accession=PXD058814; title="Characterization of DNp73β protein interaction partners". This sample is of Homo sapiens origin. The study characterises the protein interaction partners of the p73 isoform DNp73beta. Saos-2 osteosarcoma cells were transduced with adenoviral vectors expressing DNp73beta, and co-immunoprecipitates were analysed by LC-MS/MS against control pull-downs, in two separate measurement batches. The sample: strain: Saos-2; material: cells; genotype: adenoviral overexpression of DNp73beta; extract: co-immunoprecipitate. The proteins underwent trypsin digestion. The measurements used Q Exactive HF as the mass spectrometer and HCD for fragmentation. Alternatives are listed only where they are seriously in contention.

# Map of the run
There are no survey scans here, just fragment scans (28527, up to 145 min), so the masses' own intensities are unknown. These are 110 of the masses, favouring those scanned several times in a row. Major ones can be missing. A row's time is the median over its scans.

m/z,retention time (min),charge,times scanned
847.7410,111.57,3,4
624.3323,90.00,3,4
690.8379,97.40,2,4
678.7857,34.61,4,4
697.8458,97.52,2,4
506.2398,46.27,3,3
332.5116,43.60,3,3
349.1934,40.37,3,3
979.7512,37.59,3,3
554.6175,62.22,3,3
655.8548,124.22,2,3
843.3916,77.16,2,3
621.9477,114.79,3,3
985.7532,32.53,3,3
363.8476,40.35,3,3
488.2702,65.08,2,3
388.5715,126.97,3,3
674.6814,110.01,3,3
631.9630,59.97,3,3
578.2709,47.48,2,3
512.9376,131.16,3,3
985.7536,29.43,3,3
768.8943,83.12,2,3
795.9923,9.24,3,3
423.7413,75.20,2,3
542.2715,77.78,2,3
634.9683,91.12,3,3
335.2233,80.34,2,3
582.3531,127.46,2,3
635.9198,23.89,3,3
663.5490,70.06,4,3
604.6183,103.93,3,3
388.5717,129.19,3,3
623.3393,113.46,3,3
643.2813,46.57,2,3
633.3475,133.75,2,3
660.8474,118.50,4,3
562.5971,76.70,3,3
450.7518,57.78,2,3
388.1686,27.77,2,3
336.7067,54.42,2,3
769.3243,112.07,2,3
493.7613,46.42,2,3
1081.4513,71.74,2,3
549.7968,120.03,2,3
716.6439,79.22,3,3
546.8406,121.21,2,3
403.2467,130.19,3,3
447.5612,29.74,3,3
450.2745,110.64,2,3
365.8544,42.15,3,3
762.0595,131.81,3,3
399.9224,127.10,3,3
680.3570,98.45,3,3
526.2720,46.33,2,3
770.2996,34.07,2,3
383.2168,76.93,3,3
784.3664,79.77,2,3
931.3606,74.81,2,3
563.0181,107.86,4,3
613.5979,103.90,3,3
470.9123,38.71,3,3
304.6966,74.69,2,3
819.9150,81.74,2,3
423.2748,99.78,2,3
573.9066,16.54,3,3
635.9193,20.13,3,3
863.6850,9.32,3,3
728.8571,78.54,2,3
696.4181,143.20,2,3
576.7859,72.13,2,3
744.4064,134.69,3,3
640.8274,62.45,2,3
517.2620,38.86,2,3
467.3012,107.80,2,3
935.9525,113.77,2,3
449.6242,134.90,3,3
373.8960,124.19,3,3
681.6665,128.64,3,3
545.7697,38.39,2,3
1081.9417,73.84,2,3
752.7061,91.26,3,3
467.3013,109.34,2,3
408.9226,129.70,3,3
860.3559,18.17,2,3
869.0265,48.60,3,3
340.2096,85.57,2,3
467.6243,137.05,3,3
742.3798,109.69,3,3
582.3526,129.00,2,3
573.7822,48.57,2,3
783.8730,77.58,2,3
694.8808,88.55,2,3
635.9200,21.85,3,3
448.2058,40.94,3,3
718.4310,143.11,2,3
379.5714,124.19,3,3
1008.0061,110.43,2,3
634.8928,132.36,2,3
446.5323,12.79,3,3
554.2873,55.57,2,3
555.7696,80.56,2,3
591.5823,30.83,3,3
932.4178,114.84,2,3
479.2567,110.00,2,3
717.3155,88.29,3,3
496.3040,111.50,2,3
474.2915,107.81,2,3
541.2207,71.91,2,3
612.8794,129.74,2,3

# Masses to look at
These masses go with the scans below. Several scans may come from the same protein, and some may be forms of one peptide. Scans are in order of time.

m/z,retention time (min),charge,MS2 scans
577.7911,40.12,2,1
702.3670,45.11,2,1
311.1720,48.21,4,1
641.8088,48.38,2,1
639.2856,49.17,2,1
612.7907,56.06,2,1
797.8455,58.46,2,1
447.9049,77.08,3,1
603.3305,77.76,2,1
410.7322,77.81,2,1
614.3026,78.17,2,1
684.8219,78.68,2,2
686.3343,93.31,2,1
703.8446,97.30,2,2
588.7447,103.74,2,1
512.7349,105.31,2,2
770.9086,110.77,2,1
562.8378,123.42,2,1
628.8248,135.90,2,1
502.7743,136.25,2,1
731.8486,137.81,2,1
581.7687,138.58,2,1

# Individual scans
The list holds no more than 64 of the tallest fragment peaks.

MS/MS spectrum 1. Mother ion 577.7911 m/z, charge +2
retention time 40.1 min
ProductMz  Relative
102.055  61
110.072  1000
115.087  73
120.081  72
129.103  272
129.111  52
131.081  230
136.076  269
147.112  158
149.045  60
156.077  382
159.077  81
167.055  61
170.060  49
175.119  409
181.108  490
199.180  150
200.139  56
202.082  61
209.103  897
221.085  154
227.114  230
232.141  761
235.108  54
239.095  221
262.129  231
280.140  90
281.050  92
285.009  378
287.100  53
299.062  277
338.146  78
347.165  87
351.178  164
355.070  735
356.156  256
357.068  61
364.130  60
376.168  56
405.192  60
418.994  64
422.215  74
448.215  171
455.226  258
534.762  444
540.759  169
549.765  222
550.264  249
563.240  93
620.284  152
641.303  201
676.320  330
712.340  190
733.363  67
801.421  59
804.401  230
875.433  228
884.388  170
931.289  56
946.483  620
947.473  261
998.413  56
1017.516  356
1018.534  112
Peak labels:
| m/z | ion |
|---|---|
| 110.07 | immonium H |
| 175.12 | y1+ |
| 181.11 | a2+ |
| 209.10 | b2+ |
| 232.14 | y2+ |
| 262.13 | b3-H2O+ |
| 280.14 | b3+ |
| 347.17 | y3+ |
| 351.18 | b4+ |
| 422.22 | b5+ |
| 620.28 | y6+ |
| 733.36 | y7+ |
| 804.40 | y8+ |
| 875.43 | y9+ |
| 946.48 | y10+ |
| 1017.52 | y11+ |
Sequence: HAAAALAAMN(deam)GR (prob. 99%)

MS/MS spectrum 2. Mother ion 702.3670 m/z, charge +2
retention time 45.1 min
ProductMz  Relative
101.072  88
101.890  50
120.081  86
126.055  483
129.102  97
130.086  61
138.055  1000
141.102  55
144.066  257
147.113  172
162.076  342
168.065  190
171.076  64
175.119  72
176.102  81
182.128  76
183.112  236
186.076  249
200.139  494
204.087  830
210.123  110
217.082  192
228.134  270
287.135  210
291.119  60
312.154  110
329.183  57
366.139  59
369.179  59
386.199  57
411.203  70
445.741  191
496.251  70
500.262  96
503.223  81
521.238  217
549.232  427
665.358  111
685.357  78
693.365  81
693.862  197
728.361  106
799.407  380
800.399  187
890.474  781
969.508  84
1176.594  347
Peak labels:
| m/z | ion |
|---|---|
| 101.07 | a1+ |
| 120.08 | immonium F |
| 129.10 | y1-H2O+ |
| 130.09 | y1-NH3+ |
| 147.11 | y1+ |
| 200.14 | a2+ |
| 210.12 | b2-H2O+ |
| 228.13 | b2+ |
| 287.14 | internal-TGQ |
| 312.15 | b3-NH3+ |
| 329.18 | b3+ |
| 369.18 | b4-NH3+ |
| 386.20 | b4+ |
| 445.74 | y8++ |
| 496.25 | b5-H2O+ |
| 665.36 | y6+ |
| 693.37 | precursor-H2O++ |
| 693.86 | precursor-NH3++ |
| 890.47 | y8+ |
| 1176.59 | y11+ |
Sequence: QVTGQPQNASFVK (prob. 90%)

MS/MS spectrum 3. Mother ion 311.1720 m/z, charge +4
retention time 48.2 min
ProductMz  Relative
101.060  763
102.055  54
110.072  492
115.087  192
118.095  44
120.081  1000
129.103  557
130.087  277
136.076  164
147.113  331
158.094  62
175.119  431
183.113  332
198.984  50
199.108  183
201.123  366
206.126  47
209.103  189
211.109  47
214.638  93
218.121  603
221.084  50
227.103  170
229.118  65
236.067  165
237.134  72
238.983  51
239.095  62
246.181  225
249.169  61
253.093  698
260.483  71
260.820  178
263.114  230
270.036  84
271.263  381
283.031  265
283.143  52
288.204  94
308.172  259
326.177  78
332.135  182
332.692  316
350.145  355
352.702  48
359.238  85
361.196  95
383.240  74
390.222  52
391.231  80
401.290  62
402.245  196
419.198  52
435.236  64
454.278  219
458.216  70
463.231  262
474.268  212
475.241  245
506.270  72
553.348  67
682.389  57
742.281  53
Peak labels:
| m/z | ion |
|---|---|
| 102.06 | immonium E |
| 110.07 | immonium H |
| 129.10 | y1-H2O+ |
| 130.09 | y1-NH3+ |
| 147.11 | y1+ |
| 246.18 | y2+ |
| 253.09 | b2+ |
| 260.48 | y7+++ |
| 308.17 | internal-VAH |
| 332.14 | b3-H2O+ |
| 332.69 | y6-H2O++ |
| 350.15 | b3+ |
| 383.24 | y3+ |
| 390.22 | y7++ |
| 435.24 | a4+ |
| 454.28 | y4+ |
| 463.23 | b4+ |
| 553.35 | y5+ |
| 682.39 | y6+ |
Sequence: DHPLPEVAHVK (prob. 99%)

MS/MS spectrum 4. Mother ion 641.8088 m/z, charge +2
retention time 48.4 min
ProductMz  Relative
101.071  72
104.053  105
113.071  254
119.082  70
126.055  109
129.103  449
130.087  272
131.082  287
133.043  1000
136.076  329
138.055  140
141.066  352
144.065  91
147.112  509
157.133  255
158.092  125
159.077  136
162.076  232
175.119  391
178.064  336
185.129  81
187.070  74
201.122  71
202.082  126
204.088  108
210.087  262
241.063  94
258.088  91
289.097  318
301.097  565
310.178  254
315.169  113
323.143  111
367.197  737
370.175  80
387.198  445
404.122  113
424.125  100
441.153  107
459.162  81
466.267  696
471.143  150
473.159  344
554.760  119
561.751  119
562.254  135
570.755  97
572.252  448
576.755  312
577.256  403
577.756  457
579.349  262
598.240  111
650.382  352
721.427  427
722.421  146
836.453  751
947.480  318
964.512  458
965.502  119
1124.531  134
Peak labels:
| m/z | ion |
|---|---|
| 101.07 | immonium Q |
| 129.10 | y1-H2O+ |
| 130.09 | y1-NH3+ |
| 131.08 | a2+ |
| 133.04 | immonium C(cam) |
| 136.08 | immonium Y |
| 141.07 | b2-H2O+ |
| 147.11 | y1+ |
| 157.13 | internal-AI-CO |
| 159.08 | b2+ |
| 185.13 | internal-AI |
| 187.07 | internal-DA |
| 289.10 | internal-C(cam)Q |
| 301.10 | b3-H2O+ |
| 310.18 | y2+ |
| 367.20 | y3+ |
| 404.12 | internal-C(cam)QD |
| 466.27 | y4+ |
| 579.35 | y5+ |
| 650.38 | y6+ |
| 721.43 | y7+ |
| 836.45 | y8+ |
| 947.48 | y9-NH3+ |
| 964.51 | y9+ |
| 1124.53 | y10+ |
Sequence: GTC(cam)QDAAIVGYK (prob. 99%)

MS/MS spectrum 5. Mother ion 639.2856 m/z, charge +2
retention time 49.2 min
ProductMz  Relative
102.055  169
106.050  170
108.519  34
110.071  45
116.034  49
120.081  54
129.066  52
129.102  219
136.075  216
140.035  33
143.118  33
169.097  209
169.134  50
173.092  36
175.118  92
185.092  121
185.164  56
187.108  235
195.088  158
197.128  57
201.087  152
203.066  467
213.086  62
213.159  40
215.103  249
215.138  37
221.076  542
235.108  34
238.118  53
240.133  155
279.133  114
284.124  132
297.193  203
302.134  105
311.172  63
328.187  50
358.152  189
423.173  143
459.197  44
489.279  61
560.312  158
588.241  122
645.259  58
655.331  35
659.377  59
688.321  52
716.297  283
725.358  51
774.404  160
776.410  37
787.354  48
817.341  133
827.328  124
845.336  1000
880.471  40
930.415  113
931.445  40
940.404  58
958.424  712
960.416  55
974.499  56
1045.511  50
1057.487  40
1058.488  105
Peak labels:
| m/z | ion |
|---|---|
| 102.06 | immonium E |
| 106.05 | y1+ |
| 110.07 | immonium H |
| 129.07 | internal-GA |
| 136.08 | immonium Y |
| 173.09 | internal-AE-CO |
| 185.16 | internal-LV-CO |
| 187.11 | internal-VD-CO |
| 195.09 | b2+ |
| 201.09 | internal-AE |
| 203.07 | y2-H2O+ |
| 213.16 | internal-LV |
| 215.10 | internal-VD |
| 221.08 | y2+ |
| 302.13 | y3-H2O+ |
| 328.19 | internal-LVD |
| 358.15 | b3+ |
| 423.17 | b8++ |
| 459.20 | b4+ |
| 588.24 | b5+ |
| 645.26 | b6+ |
| 716.30 | b7+ |
| 817.34 | a8+ |
| 827.33 | b8-H2O+ |
| 845.34 | b8+ |
| 940.40 | b9-H2O+ |
| 958.42 | b9+ |
| 1057.49 | b10+ |
Sequence: GHYTEGAELVDS (prob. 99%)

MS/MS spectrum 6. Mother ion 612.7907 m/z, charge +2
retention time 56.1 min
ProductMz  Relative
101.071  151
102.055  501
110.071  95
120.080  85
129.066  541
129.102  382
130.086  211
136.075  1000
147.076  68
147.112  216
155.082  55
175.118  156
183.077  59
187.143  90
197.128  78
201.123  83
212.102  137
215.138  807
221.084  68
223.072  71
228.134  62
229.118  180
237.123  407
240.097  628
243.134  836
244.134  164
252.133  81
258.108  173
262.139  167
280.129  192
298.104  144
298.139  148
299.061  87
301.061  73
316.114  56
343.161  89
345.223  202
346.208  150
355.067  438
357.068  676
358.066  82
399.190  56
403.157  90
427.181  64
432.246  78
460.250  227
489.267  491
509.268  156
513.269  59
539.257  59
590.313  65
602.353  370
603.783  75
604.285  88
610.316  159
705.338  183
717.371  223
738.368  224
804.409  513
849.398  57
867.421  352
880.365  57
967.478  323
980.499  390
Peak labels:
| m/z | ion |
|---|---|
| 101.07 | immonium Q |
| 102.06 | a1+ |
| 129.10 | y1-H2O+ |
| 130.09 | y1-NH3+ |
| 136.08 | immonium Y |
| 147.11 | y1+ |
| 228.13 | internal-IGG |
| 240.10 | b2-H2O+ |
| 244.13 | y2-H2O+ |
| 258.11 | b2+ |
| 262.14 | y2+ |
| 343.16 | internal-DIGG |
| 403.16 | b3-H2O+ |
| 432.25 | y4+ |
| 489.27 | y5+ |
| 539.26 | y10-H2O++ |
| 602.35 | y6+ |
| 603.78 | precursor-H2O++ |
| 604.29 | precursor-NH3++ |
| 717.37 | y7+ |
| 804.41 | y8+ |
| 967.48 | y9+ |
Sequence: EQYSDIGGLDK (prob. 99%)

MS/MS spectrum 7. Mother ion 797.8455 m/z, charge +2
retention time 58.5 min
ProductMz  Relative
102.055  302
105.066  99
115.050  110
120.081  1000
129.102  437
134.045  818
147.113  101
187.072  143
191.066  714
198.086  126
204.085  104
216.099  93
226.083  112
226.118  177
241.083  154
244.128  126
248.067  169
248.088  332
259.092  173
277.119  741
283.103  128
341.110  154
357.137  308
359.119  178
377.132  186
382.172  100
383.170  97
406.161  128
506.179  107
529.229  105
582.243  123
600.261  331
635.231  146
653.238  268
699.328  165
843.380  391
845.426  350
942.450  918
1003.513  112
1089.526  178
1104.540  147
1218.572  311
Peak labels:
| m/z | ion |
|---|---|
| 102.06 | immonium E |
| 115.05 | internal-GG |
| 120.08 | immonium F |
| 134.05 | y1+ |
| 187.07 | internal-EG |
| 191.07 | y2+ |
| 226.12 | b2-H2O+ |
| 241.08 | internal-EE-H2O |
| 244.13 | b2+ |
| 248.09 | y3+ |
| 259.09 | internal-EE |
| 277.12 | internal-FE |
| 359.12 | y4-H2O+ |
| 377.13 | y4+ |
| 406.16 | internal-FEE |
| 506.18 | y5+ |
| 529.23 | internal-PSGDTA |
| 582.24 | b6-H2O+ |
| 600.26 | b6+ |
| 635.23 | y6-H2O+ |
| 653.24 | y6+ |
| 843.38 | b9+ |
| 942.45 | b10+ |
| 1089.53 | b11+ |
| 1218.57 | b12+ |
Sequence: DKPSGDTAAVFEEGGD (prob. 99%)

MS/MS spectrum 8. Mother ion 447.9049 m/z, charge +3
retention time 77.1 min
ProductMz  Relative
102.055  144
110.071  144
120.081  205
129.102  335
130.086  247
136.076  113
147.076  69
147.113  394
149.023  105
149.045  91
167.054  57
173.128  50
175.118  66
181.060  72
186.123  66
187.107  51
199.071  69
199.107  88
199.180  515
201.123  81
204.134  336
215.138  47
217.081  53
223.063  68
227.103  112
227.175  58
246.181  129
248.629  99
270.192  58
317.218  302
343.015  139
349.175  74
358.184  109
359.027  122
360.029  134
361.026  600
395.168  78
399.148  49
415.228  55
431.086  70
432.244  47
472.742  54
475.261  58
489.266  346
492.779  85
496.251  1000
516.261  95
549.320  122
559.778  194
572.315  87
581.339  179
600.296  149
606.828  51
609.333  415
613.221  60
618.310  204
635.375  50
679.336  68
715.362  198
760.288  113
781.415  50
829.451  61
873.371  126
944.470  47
Peak labels:
| m/z | ion |
|---|---|
| 102.06 | a1+ |
| 129.10 | y1-H2O+ |
| 130.09 | y1-NH3+ |
| 147.11 | y1+ |
| 186.12 | y2-H2O+ |
| 187.11 | y2-NH3+ |
| 199.11 | internal-PE-CO |
| 204.13 | y2+ |
| 217.08 | a2+ |
| 227.10 | internal-PE |
| 248.63 | b4-H2O++ |
| 270.19 | internal-LR |
| 317.22 | y3+ |
| 349.18 | y7-H2O++ |
| 358.18 | y7++ |
| 399.15 | internal-PEGD |
| 432.24 | y4+ |
| 489.27 | y5+ |
| 492.78 | y9++ |
| 496.25 | b4-H2O+ |
| 549.32 | y10++ |
| 600.30 | y6-H2O+ |
| 606.83 | y11++ |
| 609.33 | b5-H2O+ |
| 618.31 | y6+ |
| 715.36 | y7+ |
Sequence: EDLRLPEGDLGK (prob. 99%)

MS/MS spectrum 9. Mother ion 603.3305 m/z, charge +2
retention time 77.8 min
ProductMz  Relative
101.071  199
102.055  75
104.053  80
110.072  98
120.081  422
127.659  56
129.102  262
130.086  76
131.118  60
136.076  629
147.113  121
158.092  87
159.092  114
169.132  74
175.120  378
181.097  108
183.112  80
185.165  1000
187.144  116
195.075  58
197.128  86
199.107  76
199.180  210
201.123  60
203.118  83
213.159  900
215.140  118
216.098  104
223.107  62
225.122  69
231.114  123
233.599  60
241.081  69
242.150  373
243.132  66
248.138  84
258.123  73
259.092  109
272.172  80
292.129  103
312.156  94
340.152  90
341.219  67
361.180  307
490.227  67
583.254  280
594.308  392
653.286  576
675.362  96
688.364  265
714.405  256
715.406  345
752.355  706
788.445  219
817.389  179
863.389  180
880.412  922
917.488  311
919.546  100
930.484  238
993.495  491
Peak labels:
| m/z | ion |
|---|---|
| 101.07 | immonium Q |
| 102.06 | immonium E |
| 136.08 | immonium Y |
| 158.09 | y1-NH3+ |
| 175.12 | y1+ |
| 185.17 | a2+ |
| 213.16 | b2+ |
| 242.15 | internal-IQ |
| 341.22 | internal-IQV |
| 361.18 | y3+ |
| 490.23 | y4+ |
| 653.29 | y5+ |
| 752.36 | y6+ |
| 863.39 | y7-NH3+ |
| 880.41 | y7+ |
| 993.50 | y8+ |
Sequence: VLIQVYEGER (prob. 99%)

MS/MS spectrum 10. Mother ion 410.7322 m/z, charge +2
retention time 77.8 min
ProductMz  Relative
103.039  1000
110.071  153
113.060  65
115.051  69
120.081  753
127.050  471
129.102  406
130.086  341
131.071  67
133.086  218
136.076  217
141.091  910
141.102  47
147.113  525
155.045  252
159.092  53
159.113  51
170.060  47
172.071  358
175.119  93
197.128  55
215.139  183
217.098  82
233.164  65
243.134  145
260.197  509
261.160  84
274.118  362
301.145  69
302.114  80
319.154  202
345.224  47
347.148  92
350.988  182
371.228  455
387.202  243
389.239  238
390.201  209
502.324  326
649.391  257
Peak labels:
| m/z | ion |
|---|---|
| 120.08 | immonium F |
| 129.10 | y1-H2O+ |
| 130.09 | y1-NH3+ |
| 147.11 | y1+ |
| 155.05 | b2-NH3+ |
| 172.07 | b2+ |
| 215.14 | internal-LE-CO |
| 233.16 | internal-FL-CO |
| 243.13 | internal-LE |
| 260.20 | y2+ |
| 261.16 | internal-FL |
| 302.11 | b3-NH3+ |
| 371.23 | y3-H2O+ |
| 389.24 | y3+ |
| 390.20 | internal-FLE |
| 502.32 | y4+ |
| 649.39 | y5+ |
Sequence: GNFLEIK (prob. 90%)

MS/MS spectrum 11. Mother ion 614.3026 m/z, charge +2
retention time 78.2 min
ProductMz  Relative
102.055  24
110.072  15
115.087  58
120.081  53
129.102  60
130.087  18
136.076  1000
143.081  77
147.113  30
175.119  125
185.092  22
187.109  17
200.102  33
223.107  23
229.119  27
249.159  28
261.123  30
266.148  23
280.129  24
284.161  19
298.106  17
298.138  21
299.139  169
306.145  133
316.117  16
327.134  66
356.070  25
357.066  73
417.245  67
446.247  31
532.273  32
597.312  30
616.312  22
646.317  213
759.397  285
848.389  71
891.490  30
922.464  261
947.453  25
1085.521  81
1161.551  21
Peak labels:
| m/z | ion |
|---|---|
| 102.06 | immonium E |
| 115.09 | a2+ |
| 136.08 | immonium Y |
| 143.08 | b2+ |
| 175.12 | y1+ |
| 229.12 | internal-DL |
| 299.14 | internal-YY-CO |
| 306.15 | b3+ |
| 327.13 | internal-YY |
| 417.25 | y3+ |
| 532.27 | y4+ |
| 646.32 | y5+ |
| 759.40 | y6+ |
| 922.46 | y7+ |
| 1085.52 | y8+ |
Sequence: AAYYLNDLER (prob. 99%)

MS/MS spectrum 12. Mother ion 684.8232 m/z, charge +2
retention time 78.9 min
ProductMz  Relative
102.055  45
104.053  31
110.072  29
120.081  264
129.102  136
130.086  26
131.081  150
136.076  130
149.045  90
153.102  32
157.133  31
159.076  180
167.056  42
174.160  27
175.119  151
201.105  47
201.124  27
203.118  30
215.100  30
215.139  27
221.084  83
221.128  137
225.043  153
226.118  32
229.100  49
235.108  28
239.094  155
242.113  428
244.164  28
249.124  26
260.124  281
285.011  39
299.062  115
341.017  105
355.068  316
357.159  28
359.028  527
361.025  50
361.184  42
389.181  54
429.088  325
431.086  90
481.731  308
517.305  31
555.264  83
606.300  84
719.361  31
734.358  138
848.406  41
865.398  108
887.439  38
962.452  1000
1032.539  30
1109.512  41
Peak labels:
| m/z | ion |
|---|---|
| 104.05 | immonium M |
| 120.08 | immonium F |
| 131.08 | a2+ |
| 159.08 | b2+ |
| 175.12 | y1+ |
| 201.11 | internal-PM-CO |
| 221.13 | internal-TF-CO |
| 229.10 | internal-PM |
| 242.11 | b3-H2O+ |
| 249.12 | internal-TF |
| 260.12 | b3+ |
| 357.16 | internal-PMQ |
| 389.18 | b4-H2O+ |
| 481.73 | y8++ |
| 555.26 | y9++ |
| 606.30 | y5+ |
| 734.36 | y6+ |
| 865.40 | y7+ |
| 962.45 | y8+ |
| 1109.51 | y9+ |
Sequence: SATFPMQC(cam)SALR (prob. 99%)

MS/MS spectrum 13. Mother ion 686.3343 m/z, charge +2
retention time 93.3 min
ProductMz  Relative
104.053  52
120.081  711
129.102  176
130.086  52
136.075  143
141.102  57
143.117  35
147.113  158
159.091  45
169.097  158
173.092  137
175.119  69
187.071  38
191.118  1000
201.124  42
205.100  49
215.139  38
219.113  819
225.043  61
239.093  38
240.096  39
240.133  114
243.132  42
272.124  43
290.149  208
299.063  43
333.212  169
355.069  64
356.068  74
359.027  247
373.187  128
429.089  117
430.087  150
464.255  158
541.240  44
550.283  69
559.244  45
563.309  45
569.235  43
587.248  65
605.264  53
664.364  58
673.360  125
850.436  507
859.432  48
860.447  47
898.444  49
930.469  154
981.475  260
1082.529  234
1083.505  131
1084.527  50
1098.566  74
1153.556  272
Peak labels:
| m/z | ion |
|---|---|
| 104.05 | immonium M |
| 120.08 | immonium F |
| 129.10 | y1-H2O+ |
| 130.09 | y1-NH3+ |
| 147.11 | y1+ |
| 173.09 | internal-AT |
| 187.07 | internal-GE |
| 191.12 | a2+ |
| 201.12 | internal-TV |
| 219.11 | b2+ |
| 290.15 | b3+ |
| 333.21 | y3+ |
| 373.19 | b4-H2O+ |
| 464.26 | y4+ |
| 664.36 | y6+ |
| 850.44 | y8+ |
| 981.48 | y9+ |
| 1082.53 | y10+ |
| 1153.56 | y11+ |
Sequence: AFATMGETVMSVK (prob. 99%)

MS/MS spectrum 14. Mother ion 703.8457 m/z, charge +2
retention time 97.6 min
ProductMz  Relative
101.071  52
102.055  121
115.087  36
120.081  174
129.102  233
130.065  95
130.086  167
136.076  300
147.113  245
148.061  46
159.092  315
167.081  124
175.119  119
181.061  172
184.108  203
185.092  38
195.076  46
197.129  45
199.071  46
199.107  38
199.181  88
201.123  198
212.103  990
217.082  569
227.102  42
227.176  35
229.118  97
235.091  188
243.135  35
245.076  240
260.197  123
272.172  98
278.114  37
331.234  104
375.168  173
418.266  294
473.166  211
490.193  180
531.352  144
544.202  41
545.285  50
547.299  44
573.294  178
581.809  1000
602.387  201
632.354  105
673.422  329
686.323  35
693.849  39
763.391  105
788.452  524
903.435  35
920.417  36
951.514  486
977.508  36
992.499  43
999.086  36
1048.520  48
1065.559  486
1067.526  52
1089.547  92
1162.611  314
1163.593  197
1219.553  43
Peak labels: none
Sequence: unassigned

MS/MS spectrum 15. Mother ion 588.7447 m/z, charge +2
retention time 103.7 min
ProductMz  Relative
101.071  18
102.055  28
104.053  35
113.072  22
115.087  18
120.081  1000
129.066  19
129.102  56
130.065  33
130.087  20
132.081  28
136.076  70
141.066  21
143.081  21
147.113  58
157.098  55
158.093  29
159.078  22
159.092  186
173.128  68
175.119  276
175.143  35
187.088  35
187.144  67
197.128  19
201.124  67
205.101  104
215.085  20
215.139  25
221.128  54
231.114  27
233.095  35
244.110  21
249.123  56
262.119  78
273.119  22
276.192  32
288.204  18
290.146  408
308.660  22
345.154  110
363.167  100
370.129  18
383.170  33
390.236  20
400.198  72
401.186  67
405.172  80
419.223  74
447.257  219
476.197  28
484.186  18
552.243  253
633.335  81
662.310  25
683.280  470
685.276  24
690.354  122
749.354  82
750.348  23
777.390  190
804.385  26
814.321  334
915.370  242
Peak labels:
| m/z | ion |
|---|---|
| 104.05 | immonium M |
| 120.08 | immonium F |
| 158.09 | y1-NH3+ |
| 175.12 | y1+ |
| 205.10 | internal-TM-CO |
| 215.09 | internal-TM-H2O |
| 221.13 | internal-FT-CO |
| 231.11 | internal-FT-H2O |
| 233.10 | internal-TM |
| 244.11 | b3-H2O+ |
| 249.12 | internal-FT |
| 262.12 | b3+ |
| 273.12 | y2-NH3+ |
| 290.15 | y2+ |
| 345.15 | b4-H2O+ |
| 363.17 | b4+ |
| 405.17 | y3+ |
| 476.20 | b5-H2O+ |
| 552.24 | y4+ |
| 683.28 | y5+ |
| 814.32 | y6+ |
| 915.37 | y7+ |
Sequence: GGFTMMFDDR (prob. 99%)

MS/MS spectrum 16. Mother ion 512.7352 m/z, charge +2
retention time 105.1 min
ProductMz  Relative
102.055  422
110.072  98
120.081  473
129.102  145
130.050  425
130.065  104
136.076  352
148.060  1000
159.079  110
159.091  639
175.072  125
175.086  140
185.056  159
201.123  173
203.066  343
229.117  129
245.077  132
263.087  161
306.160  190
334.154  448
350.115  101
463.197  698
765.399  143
Peak labels:
| m/z | ion |
|---|---|
| 102.06 | immonium E |
| 120.08 | immonium F |
| 130.05 | y1-H2O+ |
| 148.06 | y1+ |
| 159.09 | immonium W |
| 175.07 | internal-SD-CO |
| 185.06 | internal-SD-H2O |
| 201.12 | internal-IS |
| 203.07 | internal-SD |
| 229.12 | internal-EV |
| 245.08 | y2-H2O+ |
| 263.09 | y2+ |
| 306.16 | a2+ |
| 334.15 | b2+ |
| 350.12 | y3+ |
| 463.20 | b3+ |
Sequence: FWEVISDE (prob. 98%)

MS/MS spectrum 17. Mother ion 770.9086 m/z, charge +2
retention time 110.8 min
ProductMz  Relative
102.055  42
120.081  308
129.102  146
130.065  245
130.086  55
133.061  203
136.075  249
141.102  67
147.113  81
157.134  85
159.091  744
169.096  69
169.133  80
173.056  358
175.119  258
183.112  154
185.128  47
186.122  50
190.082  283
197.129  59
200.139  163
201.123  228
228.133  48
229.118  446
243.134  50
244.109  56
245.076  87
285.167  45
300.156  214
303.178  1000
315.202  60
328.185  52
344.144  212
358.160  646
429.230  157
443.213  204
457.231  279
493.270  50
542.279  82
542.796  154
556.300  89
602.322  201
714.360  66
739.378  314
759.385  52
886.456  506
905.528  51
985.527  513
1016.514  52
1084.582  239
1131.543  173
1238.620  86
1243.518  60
Peak labels: none
Sequence: unassigned

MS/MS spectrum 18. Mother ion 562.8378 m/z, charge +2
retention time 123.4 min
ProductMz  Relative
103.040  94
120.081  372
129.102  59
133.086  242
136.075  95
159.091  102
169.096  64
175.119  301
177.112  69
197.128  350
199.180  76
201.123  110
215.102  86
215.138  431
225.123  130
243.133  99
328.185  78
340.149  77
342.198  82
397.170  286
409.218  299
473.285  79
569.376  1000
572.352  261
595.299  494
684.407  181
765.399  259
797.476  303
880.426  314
Peak labels:
| m/z | ion |
|---|---|
| 175.12 | y1+ |
| 215.10 | b2+ |
| 328.19 | b3+ |
| 569.38 | y5+ |
| 684.41 | y6+ |
Sequence: VDILDPALLR (prob. 90%)

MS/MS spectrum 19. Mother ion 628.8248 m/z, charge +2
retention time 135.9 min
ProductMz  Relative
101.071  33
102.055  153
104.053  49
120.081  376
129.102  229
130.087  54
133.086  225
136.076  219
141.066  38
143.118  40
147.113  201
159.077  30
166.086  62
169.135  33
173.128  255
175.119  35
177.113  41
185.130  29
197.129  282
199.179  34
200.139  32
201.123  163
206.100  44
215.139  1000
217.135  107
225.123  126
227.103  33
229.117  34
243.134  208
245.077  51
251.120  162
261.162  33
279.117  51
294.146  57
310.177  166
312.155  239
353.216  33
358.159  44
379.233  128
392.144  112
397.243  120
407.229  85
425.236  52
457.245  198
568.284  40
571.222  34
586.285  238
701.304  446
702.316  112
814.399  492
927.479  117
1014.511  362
Peak labels:
| m/z | ion |
|---|---|
| 102.06 | a1+ |
| 120.08 | immonium F |
| 129.10 | y1-H2O+ |
| 130.09 | y1-NH3+ |
| 136.08 | immonium Y |
| 147.11 | y1+ |
| 173.13 | internal-LS-CO |
| 201.12 | internal-LS |
| 215.14 | a2+ |
| 225.12 | b2-H2O+ |
| 229.12 | internal-LD |
| 243.13 | b2+ |
| 245.08 | internal-DE |
| 310.18 | y2+ |
| 312.16 | b3-H2O+ |
| 358.16 | internal-LDE |
| 392.14 | internal-DEF |
| 425.24 | b4-H2O+ |
| 457.25 | y3+ |
| 568.28 | y4-H2O+ |
| 586.29 | y4+ |
| 701.30 | y5+ |
| 814.40 | y6+ |
| 927.48 | y7+ |
| 1014.51 | y8+ |
Sequence: ELSLLDEFYK (prob. 99%)

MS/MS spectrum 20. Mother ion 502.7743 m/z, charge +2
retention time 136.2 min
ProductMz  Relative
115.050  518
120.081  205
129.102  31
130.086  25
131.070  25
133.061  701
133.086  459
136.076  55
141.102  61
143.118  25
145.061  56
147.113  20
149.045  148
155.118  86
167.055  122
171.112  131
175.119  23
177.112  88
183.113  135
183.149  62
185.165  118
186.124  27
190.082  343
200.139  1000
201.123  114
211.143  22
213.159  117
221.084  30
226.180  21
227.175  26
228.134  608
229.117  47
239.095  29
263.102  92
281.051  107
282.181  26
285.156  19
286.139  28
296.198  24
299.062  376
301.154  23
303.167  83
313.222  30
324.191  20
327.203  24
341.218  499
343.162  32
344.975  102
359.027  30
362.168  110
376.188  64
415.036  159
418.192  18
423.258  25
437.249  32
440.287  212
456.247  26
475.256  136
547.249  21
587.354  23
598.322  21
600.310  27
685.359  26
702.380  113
Peak labels:
| m/z | ion |
|---|---|
| 115.05 | y2-H2O+ |
| 120.08 | immonium F |
| 133.06 | y2+ |
| 186.12 | a2+ |
| 190.08 | y3+ |
| 228.13 | internal-LGG |
| 285.16 | y4-H2O+ |
| 286.14 | internal-DLG |
| 303.17 | y4+ |
| 327.20 | b3+ |
| 343.16 | internal-DLGG |
| 376.19 | internal-IFD |
| 418.19 | y5+ |
| 423.26 | b4-NH3+ |
| 440.29 | b4+ |
| 547.25 | y6-H2O+ |
| 587.35 | b5+ |
| 685.36 | b6-NH3+ |
| 702.38 | b6+ |
Sequence: NVLIFDLGGG (prob. 98%)

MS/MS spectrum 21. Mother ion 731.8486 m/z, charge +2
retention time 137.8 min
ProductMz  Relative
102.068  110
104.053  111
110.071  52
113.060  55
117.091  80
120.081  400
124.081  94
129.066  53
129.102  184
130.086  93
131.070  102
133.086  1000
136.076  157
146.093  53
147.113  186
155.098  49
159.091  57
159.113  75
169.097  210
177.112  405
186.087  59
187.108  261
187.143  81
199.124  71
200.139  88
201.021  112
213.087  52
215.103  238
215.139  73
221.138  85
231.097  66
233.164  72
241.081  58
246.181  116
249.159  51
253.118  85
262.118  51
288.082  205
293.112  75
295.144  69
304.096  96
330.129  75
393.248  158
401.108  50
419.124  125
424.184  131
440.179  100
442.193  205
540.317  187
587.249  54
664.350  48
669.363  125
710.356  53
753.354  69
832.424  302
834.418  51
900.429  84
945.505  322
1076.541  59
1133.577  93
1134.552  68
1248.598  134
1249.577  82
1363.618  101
Peak labels:
| m/z | ion |
|---|---|
| 104.05 | immonium M |
| 120.08 | immonium F |
| 129.10 | y1-H2O+ |
| 130.09 | y1-NH3+ |
| 136.08 | immonium Y |
| 147.11 | y1+ |
| 187.11 | a2+ |
| 215.10 | b2+ |
| 246.18 | y2+ |
| 288.08 | internal-DDG |
| 304.10 | internal-DGM |
| 330.13 | b3+ |
| 393.25 | y3+ |
| 419.12 | internal-DDGM |
| 424.18 | internal-EFF |
| 440.18 | internal-YEF |
| 540.32 | y4+ |
| 587.25 | internal-YEFF |
| 669.36 | y5+ |
| 832.42 | y6+ |
| 945.51 | y7+ |
| 1076.54 | y8+ |
| 1133.58 | y9+ |
| 1248.60 | y10+ |
| 1363.62 | y11+ |
Sequence: VDDGMLYEFFVK (prob. 99%)

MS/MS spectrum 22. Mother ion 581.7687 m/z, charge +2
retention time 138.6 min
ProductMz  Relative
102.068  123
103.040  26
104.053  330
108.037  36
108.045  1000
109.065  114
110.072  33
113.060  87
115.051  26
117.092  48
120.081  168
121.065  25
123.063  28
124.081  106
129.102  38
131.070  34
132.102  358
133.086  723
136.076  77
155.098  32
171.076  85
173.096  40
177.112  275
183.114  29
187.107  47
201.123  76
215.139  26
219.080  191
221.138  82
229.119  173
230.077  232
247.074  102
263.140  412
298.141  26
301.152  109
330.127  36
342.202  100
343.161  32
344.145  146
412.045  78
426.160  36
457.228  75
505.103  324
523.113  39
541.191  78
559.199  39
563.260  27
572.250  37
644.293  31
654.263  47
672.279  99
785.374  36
Peak labels:
| m/z | ion |
|---|---|
| 104.05 | immonium M |
| 115.05 | b2+ |
| 132.10 | y1+ |
| 230.08 | b3+ |
| 263.14 | y2+ |
| 330.13 | internal-DVD |
| 342.20 | internal-DLL |
| 344.15 | internal-DDL |
| 426.16 | b5-H2O+ |
| 457.23 | internal-DDLL |
| 541.19 | b6-H2O+ |
| 559.20 | b6+ |
| 654.26 | b7-H2O+ |
| 672.28 | b7+ |
| 785.37 | b8+ |
Sequence: GGDVDDLLDMI (prob. 99%)

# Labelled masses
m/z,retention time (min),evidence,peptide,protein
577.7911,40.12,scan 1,HAAAALAAMN(deam)GR,TIA1
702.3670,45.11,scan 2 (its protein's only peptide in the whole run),QVTGQPQNASFVK,TOR1AIP1 (rests on one peptide)
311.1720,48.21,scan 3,DHPLPEVAHVK,COX4I1
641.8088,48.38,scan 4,GTC(cam)QDAAIVGYK,PFN1
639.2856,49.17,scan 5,GHYTEGAELVDS,TUBB (or a close relative)
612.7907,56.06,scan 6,EQYSDIGGLDK,PSMC3
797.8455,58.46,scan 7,DKPSGDTAAVFEEGGD,XRCC5
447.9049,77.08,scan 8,EDLRLPEGDLGK,EIF5A (or a close relative)
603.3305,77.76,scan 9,VLIQVYEGER,HSPA8 (or a close relative)
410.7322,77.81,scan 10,GNFLEIK,CHD4
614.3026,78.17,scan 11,AAYYLNDLER,GNAI2 (or a close relative)
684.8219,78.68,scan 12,SATFPMQC(cam)SALR,EIF5A (or a close relative)
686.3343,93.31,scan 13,AFATMGETVMSVK,TRNAU1AP
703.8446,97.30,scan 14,unknown,-
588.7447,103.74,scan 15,GGFTMMFDDR,HNRNPK
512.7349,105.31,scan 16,FWEVISDE,TUBB (or a close relative)
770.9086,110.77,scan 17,unknown,-
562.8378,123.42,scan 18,VDILDPALLR,PSMC3
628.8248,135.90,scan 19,ELSLLDEFYK,CAPRIN1
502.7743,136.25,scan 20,NVLIFDLGGG,HSPA8 (or a close relative)
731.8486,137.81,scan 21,VDDGMLYEFFVK,TRNAU1AP
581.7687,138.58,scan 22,GGDVDDLLDMI,XRCC5

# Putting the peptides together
- Scans 5 and 16: 2 peptides of Tubulin beta chain (TUBB, P07437). These scans cover residues 20-27 and 104-115 of its 444 residues. Each could also come from a close relative.
- Scans 6 and 18: 2 peptides of 26S proteasome regulatory subunit 6A (PSMC3, P17980). These scans cover residues 183-193 and 335-344 of its 439 residues.
- Scans 7 and 22: 2 peptides of X-ray repair cross-complementing protein 5 (XRCC5, P13010). These scans cover residues 709-732 of its 732 residues.
- Scans 8 and 12: 2 peptides of Eukaryotic translation initiation factor 5A-1 (EIF5A, P63241). These scans cover residues 15-26 and 110-121 of its 154 residues. Each could also come from a close relative.
- Scans 9 and 20: 2 peptides of Heat shock cognate 71 kDa protein (HSPA8, P11142). These scans cover residues 194-203 and 438-447 of its 646 residues. Each could also come from a close relative.
- Scans 13 and 21: 2 peptides of tRNA selenocysteine 1-associated protein 1 (TRNAU1AP, Q9NX07). These scans cover residues 22-34 and 107-118 of its 287 residues.